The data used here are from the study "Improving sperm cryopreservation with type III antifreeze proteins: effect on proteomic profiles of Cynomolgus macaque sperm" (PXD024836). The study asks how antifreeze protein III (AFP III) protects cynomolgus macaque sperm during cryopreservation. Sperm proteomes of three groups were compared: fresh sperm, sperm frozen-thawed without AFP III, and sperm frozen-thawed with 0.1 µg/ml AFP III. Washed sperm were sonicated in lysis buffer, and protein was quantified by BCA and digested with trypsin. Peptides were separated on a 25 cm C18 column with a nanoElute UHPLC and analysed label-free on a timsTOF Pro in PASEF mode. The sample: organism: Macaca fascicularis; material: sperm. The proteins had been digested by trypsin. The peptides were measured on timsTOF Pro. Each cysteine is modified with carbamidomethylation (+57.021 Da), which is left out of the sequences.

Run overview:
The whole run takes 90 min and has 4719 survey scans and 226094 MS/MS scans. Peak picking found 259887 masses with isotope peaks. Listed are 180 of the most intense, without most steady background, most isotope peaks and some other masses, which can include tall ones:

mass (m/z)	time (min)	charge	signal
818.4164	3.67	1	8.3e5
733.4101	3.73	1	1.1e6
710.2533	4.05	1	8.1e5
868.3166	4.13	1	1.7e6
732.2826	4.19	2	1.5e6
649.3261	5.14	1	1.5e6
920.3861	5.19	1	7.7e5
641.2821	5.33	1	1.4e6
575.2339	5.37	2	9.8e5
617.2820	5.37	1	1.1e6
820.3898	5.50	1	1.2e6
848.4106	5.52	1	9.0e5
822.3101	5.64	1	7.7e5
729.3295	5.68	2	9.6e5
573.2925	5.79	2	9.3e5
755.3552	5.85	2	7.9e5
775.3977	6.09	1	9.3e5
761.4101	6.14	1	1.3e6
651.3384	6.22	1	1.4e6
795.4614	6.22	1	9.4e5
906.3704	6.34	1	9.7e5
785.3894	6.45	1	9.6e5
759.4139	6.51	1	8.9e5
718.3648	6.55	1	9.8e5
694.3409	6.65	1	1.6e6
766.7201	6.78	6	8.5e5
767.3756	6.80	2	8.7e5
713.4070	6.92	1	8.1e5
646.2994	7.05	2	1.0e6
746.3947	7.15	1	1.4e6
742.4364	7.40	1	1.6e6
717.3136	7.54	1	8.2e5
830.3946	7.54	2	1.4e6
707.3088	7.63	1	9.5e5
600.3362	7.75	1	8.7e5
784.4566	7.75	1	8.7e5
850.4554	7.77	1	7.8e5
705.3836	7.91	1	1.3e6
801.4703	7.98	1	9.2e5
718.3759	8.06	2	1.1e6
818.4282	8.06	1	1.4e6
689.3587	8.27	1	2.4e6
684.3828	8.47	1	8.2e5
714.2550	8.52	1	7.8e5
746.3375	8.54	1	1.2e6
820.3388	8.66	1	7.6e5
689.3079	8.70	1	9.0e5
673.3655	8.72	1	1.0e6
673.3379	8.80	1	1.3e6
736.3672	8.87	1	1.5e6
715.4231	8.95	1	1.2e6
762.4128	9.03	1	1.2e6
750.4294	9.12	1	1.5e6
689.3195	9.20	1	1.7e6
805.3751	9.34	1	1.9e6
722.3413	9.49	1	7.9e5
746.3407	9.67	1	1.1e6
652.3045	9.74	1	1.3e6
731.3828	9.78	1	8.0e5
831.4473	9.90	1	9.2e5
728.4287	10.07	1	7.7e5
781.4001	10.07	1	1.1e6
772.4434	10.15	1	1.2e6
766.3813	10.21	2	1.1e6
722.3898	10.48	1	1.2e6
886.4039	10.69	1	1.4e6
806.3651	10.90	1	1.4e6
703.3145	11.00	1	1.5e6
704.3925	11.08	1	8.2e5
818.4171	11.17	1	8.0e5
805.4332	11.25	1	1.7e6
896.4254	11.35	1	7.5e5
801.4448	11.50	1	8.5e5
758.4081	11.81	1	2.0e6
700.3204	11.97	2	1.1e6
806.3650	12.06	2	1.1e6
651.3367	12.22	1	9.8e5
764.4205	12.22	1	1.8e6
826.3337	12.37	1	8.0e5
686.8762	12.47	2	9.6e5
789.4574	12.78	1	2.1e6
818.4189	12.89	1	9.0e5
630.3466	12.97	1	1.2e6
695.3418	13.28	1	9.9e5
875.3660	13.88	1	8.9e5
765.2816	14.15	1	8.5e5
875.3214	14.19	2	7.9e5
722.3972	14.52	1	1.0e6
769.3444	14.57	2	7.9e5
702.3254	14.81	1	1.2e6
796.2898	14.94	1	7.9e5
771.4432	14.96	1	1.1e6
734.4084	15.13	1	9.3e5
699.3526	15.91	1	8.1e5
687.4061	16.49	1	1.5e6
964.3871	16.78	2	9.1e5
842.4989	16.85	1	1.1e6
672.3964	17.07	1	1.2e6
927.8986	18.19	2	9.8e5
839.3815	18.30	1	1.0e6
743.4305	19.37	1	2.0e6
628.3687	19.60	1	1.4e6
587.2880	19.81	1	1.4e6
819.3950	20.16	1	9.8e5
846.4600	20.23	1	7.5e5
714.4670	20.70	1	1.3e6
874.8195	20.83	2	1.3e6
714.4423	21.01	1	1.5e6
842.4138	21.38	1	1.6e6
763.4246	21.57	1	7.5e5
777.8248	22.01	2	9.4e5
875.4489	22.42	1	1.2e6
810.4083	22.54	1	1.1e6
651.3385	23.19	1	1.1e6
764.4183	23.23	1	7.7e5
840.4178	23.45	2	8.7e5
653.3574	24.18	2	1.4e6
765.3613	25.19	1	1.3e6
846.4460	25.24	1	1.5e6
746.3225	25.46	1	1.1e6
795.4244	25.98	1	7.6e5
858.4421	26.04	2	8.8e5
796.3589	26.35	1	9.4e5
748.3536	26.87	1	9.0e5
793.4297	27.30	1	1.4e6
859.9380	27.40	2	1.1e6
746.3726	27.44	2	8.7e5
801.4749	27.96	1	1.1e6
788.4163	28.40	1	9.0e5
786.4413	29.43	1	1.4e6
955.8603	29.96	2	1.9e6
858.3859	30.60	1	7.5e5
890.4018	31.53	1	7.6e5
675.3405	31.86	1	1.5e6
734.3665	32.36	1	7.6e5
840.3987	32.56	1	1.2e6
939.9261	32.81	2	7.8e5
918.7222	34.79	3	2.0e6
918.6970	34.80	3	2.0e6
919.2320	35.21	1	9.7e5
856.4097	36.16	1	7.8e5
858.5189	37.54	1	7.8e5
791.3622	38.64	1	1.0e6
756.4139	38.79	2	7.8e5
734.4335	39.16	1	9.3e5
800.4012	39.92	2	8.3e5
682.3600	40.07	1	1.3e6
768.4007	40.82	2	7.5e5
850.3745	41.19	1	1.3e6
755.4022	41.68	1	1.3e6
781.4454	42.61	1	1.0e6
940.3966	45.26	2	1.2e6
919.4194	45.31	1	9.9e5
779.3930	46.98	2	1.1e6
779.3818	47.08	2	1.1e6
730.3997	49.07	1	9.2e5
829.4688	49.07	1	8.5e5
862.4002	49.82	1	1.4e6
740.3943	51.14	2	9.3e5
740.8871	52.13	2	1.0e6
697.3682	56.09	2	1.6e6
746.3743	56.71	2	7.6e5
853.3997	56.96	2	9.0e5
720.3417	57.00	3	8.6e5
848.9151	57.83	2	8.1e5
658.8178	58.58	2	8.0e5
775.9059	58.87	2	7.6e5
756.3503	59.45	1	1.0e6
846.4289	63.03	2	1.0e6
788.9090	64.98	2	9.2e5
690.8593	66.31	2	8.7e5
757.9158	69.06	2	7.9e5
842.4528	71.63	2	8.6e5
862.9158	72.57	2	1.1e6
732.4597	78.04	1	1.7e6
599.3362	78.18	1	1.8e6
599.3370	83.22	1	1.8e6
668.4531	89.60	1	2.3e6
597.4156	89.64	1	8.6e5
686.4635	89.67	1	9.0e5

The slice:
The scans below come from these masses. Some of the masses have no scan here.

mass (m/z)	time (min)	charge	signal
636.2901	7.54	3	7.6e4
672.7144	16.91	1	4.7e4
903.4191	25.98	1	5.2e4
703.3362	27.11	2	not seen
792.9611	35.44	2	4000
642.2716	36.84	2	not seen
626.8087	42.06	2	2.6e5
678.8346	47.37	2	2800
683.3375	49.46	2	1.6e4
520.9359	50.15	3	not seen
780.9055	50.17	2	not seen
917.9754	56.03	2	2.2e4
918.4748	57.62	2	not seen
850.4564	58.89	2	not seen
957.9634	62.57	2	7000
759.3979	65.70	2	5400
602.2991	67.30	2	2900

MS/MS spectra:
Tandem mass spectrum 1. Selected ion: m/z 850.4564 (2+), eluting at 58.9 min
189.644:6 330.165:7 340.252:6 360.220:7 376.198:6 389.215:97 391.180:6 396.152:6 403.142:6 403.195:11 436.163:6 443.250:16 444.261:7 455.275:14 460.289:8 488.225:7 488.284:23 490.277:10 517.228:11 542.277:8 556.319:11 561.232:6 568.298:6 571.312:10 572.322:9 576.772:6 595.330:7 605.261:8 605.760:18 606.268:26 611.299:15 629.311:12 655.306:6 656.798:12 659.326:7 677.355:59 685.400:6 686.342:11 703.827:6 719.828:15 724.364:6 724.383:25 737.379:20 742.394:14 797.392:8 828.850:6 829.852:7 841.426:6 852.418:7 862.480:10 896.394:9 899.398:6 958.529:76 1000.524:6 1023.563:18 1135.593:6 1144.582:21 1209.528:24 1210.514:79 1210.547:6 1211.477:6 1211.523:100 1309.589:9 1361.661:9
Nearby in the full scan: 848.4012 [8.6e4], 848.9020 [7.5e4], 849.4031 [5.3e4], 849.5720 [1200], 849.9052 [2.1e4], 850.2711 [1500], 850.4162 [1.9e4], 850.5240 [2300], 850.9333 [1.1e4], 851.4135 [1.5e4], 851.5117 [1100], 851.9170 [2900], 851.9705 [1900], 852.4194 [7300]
What it could be: {"ILIDTGEPAIPEYIR": 0.75, "other": 0.25}
Peaks accounted for: y5 at 677.355; y8 at 958.529; y10 at 1144.582; y13 2+ at 737.379; b3 at 340.252; b7 at 742.394; b10 at 1023.563; b7-H2O at 724.383; IDT internal at 330.165; DTGE internal at 403.142

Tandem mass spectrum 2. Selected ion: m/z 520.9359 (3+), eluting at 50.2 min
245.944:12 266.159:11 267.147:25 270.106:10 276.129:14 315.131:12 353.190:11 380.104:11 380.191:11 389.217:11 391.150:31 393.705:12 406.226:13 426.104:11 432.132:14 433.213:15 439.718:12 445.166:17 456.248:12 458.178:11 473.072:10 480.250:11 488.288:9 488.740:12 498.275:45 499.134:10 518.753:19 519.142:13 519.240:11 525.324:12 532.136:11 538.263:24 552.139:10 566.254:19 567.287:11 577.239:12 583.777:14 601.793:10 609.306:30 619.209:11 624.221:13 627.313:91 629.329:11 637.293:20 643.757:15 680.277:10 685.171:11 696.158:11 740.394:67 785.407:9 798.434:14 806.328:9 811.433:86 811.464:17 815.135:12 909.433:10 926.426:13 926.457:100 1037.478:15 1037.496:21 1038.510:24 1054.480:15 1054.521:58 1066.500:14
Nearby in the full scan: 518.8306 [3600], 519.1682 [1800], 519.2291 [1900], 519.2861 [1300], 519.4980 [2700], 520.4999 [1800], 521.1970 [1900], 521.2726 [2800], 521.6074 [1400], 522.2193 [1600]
What it could be: {"LVFFQDAIEHVSR": 0.99}
Peaks accounted for: y4 at 498.275; y5 at 627.313; y6 at 740.394; y7 at 811.433; y7 2+ at 406.226; y8 at 926.457; y9 at 1054.521; y5-H2O at 609.306; y8-NH3 at 909.433; y9-NH3 at 1037.496; y9-H2O 2+ at 518.753; y9-NH3 2+ at 519.240; FQ internal at 276.129; IEH internal at 380.191

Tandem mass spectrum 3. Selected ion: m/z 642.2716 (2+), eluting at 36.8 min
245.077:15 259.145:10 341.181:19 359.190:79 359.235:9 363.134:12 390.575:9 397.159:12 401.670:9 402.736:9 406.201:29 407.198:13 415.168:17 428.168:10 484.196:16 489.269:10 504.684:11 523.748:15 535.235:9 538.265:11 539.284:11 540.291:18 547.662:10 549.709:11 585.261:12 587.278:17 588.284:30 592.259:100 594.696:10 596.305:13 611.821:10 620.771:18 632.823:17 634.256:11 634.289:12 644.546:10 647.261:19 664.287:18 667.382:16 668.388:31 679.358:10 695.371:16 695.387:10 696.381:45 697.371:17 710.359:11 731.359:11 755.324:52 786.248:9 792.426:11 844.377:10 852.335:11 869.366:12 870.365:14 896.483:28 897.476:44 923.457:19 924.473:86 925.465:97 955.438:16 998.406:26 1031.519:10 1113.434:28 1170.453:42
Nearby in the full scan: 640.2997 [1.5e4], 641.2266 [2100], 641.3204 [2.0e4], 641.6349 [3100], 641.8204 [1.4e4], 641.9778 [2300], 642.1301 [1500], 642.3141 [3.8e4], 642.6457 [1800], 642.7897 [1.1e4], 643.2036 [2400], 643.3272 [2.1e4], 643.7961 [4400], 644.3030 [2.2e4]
What it could be: {"IGDENYGEGSSR": 0.99}
Peaks accounted for: y4 at 406.201; y6 at 592.259; y7 at 755.324; y8 at 869.366; y9 at 998.406; y10 at 1113.434; y11 at 1170.453; y8-NH3 at 852.335

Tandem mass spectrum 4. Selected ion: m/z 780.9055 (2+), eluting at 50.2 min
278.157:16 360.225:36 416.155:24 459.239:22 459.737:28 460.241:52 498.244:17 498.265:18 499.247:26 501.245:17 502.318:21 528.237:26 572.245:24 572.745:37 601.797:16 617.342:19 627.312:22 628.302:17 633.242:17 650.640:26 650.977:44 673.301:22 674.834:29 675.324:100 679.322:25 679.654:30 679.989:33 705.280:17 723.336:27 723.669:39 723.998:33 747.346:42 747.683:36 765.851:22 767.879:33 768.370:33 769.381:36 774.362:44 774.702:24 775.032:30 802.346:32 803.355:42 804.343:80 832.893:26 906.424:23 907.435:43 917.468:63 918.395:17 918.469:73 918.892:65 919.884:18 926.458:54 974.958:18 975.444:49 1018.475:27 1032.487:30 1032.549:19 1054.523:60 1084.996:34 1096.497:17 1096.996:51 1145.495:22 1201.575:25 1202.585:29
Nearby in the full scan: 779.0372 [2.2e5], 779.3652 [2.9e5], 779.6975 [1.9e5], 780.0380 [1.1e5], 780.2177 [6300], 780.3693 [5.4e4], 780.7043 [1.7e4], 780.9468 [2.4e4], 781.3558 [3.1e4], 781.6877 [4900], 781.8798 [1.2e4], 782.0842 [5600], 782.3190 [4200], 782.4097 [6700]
Same neutral mass as scan 2, at another charge and at about the same time. Shared peaks include that scan's y4, y5, y8 and y9.
What it could be: {"LVFFQDAIEHVSR": 0.90}
Peaks accounted for: y4 at 498.265; y5 at 627.312; y8 at 926.458; y9 at 1054.523; y10 at 1201.575; y11 2+ at 674.834; b3 at 360.225; b5-H2O at 617.342; b8-NH3 at 917.468; y10 M+1 at 1202.585

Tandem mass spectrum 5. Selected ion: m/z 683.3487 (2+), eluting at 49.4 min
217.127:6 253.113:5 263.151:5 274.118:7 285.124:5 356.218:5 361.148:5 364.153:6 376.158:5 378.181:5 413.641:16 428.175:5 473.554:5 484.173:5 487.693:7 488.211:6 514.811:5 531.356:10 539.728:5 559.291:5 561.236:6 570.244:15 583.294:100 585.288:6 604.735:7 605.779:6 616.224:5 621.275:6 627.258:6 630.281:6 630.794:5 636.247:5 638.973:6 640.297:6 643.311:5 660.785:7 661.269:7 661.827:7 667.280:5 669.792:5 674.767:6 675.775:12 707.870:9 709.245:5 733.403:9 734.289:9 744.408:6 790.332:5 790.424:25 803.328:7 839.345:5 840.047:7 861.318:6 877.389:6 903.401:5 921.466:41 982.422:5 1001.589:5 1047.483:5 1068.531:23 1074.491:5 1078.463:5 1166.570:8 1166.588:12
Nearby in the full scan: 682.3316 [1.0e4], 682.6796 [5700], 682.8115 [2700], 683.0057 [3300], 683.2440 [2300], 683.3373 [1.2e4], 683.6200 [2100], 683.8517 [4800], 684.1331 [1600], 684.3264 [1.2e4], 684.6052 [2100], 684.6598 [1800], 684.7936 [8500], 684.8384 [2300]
What it could be: {"SIPFMGSDVSVVK": 0.99}
Peaks accounted for: y7 at 733.403; y8 at 790.424; y9 at 921.466; y10 at 1068.531; y11 2+ at 583.294

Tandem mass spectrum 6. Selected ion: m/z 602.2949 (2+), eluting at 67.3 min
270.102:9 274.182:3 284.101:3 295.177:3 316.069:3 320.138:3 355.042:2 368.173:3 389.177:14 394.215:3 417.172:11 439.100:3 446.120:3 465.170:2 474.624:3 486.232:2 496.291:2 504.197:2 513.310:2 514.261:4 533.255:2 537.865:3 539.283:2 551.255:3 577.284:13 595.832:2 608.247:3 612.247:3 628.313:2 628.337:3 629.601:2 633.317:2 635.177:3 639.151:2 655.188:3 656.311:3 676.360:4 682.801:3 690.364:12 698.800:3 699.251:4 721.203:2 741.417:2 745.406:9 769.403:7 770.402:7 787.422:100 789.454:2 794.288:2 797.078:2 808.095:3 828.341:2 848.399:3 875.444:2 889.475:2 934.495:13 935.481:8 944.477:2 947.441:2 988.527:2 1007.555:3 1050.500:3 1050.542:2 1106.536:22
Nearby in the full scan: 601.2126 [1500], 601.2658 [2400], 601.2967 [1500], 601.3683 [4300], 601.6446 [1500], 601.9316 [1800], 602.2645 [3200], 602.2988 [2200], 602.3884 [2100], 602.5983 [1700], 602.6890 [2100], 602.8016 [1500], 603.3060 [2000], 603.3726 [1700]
What it could be: {"PGDFPLSSEVR": 0.80, "other": 0.20}
Peaks accounted for: y2 at 274.182; y5 at 577.284; y6 at 690.364; y7 at 787.422; y7 2+ at 394.215; y8 at 934.495; y10 at 1106.536; b3 at 270.102; b4 at 417.172; y7-NH3 at 770.402; a4 at 389.177

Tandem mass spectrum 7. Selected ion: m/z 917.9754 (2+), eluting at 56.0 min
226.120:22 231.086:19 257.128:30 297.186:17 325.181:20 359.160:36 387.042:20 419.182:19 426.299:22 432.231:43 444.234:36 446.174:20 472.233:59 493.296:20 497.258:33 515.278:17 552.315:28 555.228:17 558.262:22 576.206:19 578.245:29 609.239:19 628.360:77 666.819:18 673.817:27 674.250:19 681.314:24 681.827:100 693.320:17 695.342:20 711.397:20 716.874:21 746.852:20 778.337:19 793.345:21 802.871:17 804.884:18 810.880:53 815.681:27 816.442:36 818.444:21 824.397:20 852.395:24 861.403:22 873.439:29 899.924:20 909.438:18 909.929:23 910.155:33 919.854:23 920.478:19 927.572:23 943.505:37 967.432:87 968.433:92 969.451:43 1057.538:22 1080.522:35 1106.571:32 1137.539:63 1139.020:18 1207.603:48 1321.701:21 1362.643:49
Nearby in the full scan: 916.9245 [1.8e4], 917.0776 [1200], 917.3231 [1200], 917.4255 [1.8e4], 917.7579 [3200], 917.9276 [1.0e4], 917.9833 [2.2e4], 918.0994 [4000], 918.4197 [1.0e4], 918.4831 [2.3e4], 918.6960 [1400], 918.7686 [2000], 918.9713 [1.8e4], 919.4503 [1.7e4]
What it could be: {"SSIINLTSGLATSVTNEK": 0.60, "other": 0.40}
Peaks accounted for: y11 at 1106.571; y12 at 1207.603; b5 at 515.278; b6 at 628.360; b8 at 816.442; b7-H2O at 711.397
Likely interfering peptide: ITQEPQGLGYWEAWR/2 at m/z 917.44, with y3 at 432.231; b4 at 472.233; y7 at 967.432; y8 at 1080.522; y9 at 1137.539; y11 at 1362.643

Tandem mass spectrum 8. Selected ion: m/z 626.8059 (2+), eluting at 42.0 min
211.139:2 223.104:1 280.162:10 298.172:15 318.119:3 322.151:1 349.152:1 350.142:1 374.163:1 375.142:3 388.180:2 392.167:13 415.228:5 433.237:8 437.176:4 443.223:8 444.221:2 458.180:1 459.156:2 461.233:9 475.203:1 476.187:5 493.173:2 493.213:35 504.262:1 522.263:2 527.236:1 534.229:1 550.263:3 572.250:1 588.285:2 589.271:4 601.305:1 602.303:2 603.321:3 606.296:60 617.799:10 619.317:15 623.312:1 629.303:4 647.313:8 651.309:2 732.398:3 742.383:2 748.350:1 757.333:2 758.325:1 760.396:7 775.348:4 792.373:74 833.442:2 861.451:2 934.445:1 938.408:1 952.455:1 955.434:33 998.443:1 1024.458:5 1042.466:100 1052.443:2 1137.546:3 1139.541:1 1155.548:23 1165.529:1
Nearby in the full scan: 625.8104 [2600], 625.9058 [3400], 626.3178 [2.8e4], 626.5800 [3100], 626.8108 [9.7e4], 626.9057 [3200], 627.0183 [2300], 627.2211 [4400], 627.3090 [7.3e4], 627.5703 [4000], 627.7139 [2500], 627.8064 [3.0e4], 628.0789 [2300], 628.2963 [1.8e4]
What it could be: {"PLSYWLTGCR": 0.99}
Peaks accounted for: y3 at 392.167; y4 at 493.213; y5 at 606.296; y6 at 792.373; y7 at 955.434; y8 at 1042.466; y9 at 1155.548; b2 at 211.139; b3 at 298.172; b4 at 461.233; b5 at 647.313; b6 at 760.396; y2-NH3 at 318.119; y3-NH3 at 375.142; y4-H2O at 475.203; y4-NH3 at 476.187; y5-H2O at 588.285; y5-NH3 at 589.271; y6-NH3 at 775.348; y6-NH3 2+ at 388.180; y7-NH3 at 938.408; y8-H2O at 1024.458; y9-H2O at 1137.546; b3-H2O at 280.162; b4-H2O at 443.223; b5-H2O at 629.303; b6-H2O at 742.383; a4 at 433.237; a5 at 619.317; a6 at 732.398; parent-H2O 2+ at 617.799; SYW internal at 437.176; LSYW internal at 550.263

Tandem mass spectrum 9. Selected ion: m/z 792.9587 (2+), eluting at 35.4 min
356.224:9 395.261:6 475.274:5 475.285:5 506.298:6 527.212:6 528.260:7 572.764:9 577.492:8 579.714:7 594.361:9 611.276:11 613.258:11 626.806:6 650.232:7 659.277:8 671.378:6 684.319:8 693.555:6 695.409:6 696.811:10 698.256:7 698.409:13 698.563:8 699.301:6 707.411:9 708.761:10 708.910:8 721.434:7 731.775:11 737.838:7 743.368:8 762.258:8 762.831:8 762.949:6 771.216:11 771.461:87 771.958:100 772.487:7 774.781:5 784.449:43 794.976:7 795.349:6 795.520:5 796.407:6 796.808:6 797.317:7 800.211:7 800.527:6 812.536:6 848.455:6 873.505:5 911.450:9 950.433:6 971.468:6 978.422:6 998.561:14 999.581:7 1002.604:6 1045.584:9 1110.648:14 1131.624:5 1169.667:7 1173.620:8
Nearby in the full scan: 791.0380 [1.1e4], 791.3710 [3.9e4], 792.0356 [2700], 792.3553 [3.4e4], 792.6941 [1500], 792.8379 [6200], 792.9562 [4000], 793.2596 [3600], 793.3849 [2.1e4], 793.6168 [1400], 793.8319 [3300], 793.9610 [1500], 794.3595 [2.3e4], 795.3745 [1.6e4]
What it could be: unknown

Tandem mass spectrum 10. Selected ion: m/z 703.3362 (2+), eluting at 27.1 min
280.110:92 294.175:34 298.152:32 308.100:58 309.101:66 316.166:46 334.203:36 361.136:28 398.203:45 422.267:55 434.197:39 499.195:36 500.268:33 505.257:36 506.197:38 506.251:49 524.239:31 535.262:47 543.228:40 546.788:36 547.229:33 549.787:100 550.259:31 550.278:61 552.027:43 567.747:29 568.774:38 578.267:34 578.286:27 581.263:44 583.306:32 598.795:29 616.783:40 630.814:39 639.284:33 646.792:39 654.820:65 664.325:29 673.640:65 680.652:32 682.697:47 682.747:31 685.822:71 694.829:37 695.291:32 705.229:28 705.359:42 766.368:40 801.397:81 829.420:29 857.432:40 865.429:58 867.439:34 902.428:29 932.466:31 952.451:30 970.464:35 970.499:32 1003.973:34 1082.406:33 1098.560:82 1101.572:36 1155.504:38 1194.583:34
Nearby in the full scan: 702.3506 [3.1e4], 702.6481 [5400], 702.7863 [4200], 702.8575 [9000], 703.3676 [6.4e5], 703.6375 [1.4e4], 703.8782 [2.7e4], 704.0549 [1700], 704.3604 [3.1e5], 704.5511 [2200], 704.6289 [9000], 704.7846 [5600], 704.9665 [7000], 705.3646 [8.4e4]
What it could be: {"CFPTVHTETVSK": 0.25, "other": 0.75}
Peaks accounted for: y7 at 801.397; y10 at 1098.560; y10 2+ at 549.787; b2 at 308.100; b4 at 506.197; a2 at 280.110

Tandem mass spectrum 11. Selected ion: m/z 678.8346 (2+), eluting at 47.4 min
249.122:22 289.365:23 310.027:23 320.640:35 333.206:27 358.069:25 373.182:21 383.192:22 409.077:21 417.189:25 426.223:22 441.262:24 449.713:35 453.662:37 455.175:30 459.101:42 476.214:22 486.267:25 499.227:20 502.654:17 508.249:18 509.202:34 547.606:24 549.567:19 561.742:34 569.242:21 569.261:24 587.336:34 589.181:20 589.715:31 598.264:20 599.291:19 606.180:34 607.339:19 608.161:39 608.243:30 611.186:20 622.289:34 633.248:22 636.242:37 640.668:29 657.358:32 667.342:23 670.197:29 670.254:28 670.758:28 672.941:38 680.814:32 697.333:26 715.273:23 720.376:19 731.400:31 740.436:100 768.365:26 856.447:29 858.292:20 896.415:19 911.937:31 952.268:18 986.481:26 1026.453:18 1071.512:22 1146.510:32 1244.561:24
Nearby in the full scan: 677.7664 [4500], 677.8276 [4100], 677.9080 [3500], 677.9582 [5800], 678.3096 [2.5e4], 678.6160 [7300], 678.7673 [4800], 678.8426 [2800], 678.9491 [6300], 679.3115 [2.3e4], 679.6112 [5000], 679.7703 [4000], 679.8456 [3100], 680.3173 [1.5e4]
What it could be: {"LPSYQAVEYMR": 0.75, "other": 0.25}
Peaks accounted for: y4 at 598.264; y5 at 697.333; y6 at 768.365; y7 at 896.415; y9 at 1146.510; y10 2+ at 622.289

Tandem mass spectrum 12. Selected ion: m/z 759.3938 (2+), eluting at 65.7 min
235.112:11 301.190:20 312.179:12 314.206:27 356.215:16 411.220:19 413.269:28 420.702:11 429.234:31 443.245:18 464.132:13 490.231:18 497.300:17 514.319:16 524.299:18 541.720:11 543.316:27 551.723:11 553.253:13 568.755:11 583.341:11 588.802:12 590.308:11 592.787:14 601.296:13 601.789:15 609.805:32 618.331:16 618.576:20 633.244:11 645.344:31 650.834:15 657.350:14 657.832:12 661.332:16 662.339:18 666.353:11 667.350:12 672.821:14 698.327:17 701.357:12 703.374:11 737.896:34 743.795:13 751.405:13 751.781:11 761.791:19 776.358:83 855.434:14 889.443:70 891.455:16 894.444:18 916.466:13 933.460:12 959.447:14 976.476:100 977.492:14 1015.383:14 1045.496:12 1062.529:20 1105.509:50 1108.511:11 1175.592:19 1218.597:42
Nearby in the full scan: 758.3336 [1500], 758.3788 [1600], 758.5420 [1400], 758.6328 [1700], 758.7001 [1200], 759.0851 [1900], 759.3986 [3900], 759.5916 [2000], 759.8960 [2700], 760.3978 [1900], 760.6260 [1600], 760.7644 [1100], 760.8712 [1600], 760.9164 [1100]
What it could be: {"VSILESLDK[Carbamyl]WER": 0.85, "other": 0.15}
Peaks accounted for: y3 at 490.231; y4 at 661.332; y5 at 776.358; y6 at 889.443; y7 at 976.476; y8 at 1105.509; y8 2+ at 553.253; y9 at 1218.597; y9 2+ at 609.805; y10 2+ at 666.353; b4 at 413.269; y7-NH3 at 959.447; y9-NH3 2+ at 601.296; y10-H2O 2+ at 657.350; y10-NH3 2+ at 657.832; y11-NH3 2+ at 701.357; b5-H2O at 524.299; SIL internal at 314.206; ILE internal at 356.215; SILE internal at 443.245

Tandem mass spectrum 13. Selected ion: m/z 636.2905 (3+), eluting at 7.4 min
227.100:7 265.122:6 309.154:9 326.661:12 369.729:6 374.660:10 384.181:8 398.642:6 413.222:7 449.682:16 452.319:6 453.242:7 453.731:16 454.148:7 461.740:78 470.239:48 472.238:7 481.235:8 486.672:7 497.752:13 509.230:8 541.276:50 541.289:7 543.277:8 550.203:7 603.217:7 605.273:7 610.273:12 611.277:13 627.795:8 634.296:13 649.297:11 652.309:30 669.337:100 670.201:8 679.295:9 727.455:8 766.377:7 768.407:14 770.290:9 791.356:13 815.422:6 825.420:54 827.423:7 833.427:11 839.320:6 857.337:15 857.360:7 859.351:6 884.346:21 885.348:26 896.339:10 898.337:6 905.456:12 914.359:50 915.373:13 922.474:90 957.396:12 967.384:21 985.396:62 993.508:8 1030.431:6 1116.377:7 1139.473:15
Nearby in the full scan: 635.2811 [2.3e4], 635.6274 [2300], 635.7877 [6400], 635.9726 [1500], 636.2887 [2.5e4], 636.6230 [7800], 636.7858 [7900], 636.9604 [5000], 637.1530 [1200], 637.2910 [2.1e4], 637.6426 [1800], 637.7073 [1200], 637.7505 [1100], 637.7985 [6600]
What it could be: {"TPQGPECSGAPGVQAGTHR": 0.95}
Peaks accounted for: y3 at 413.222; y4 at 470.239; y5 at 541.289; y6 at 669.337; y7 at 768.407; y8 at 825.420; y9 at 922.474; y9 2+ at 461.740; y10 at 993.508; y13 2+ at 649.297; b4 at 384.181; b5 at 481.235; b6 at 610.273; b7 at 770.290; b8 at 857.337; b9 at 914.359; b10 at 985.396; b12 at 1139.473; y6-NH3 at 652.309; y6-NH3 2+ at 326.661; y9-NH3 at 905.456; b3-H2O at 309.154; b8-H2O at 839.320; b9-H2O at 896.339; b10-H2O at 967.384; a5 at 453.242; a10 at 957.396; PE internal at 227.100; PQGPE internal at 509.230

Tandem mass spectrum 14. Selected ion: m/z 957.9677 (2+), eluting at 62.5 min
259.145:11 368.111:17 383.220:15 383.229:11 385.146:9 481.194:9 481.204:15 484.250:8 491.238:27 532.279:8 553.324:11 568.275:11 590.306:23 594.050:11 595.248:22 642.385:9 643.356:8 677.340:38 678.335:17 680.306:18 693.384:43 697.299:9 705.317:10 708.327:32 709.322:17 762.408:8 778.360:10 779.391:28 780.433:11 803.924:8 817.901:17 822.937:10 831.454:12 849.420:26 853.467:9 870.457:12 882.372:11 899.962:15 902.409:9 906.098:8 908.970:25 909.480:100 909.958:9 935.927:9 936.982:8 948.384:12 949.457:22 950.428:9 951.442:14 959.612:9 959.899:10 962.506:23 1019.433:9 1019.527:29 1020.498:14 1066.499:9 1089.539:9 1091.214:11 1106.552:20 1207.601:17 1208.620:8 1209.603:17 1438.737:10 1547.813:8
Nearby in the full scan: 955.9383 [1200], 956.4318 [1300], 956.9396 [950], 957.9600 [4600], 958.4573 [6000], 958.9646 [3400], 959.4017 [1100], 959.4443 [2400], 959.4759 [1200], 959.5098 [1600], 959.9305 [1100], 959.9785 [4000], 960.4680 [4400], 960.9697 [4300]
What it could be: {"S[Phospho]SIINLTSGLATSVTNEK": 0.50, "SS[Phospho]IINLTSGLATSVTNEK": 0.50}
The peaks do not settle the modification site.
Peaks accounted for (best match): y4 at 491.238; y5 at 590.306; y6 at 677.340; y8 at 849.420; y9 at 962.506; y10 at 1019.527; y11 at 1106.552; y12 at 1207.601; y15 at 1547.813; b3 at 368.111; b4 at 481.204; b5 at 595.248; b6 at 708.327; b10 at 1066.499; y11-NH3 at 1089.539; b4-H3PO4 at 383.229; parent-H3PO4 2+ at 908.970; parent-NH3 2+ at 949.457

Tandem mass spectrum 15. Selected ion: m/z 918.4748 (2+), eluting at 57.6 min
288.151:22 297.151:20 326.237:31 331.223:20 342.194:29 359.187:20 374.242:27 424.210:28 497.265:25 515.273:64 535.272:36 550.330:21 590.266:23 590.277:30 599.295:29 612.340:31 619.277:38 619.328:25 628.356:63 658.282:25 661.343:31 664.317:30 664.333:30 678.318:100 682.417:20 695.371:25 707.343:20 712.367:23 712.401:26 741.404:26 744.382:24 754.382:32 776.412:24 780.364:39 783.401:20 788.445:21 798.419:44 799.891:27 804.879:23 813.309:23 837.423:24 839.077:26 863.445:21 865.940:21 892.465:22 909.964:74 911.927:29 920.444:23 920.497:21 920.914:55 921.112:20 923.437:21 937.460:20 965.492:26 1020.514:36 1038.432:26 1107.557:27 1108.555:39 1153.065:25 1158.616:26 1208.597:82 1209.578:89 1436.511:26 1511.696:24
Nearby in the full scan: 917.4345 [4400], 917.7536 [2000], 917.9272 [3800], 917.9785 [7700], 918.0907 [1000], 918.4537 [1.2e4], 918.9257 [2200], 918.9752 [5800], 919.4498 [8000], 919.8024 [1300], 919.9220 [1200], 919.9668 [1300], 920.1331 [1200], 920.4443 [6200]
What it could be: unknown

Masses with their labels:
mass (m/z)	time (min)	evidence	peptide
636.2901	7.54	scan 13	TPQGPECSGAPGVQAGTHR
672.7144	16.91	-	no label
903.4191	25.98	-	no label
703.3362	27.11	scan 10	CFPTVHTETVSK (only a guess)
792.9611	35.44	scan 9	no label
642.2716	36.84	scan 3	IGDENYGEGSSR
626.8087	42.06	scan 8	PLSYWLTGCR
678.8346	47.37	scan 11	LPSYQAVEYMR (uncertain)
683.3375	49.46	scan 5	SIPFMGSDVSVVK
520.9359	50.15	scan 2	LVFFQDAIEHVSR
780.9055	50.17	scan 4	LVFFQDAIEHVSR
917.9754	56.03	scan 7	SSIINLTSGLATSVTNEK (uncertain)
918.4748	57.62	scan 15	no label
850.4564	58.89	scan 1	ILIDTGEPAIPEYIR (uncertain)
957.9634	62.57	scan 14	S[Phospho]SIINLTSGLATSVTNEK (site uncertain)
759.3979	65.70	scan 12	VSILESLDK[Carbamyl]WER
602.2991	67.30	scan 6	PGDFPLSSEVR (uncertain)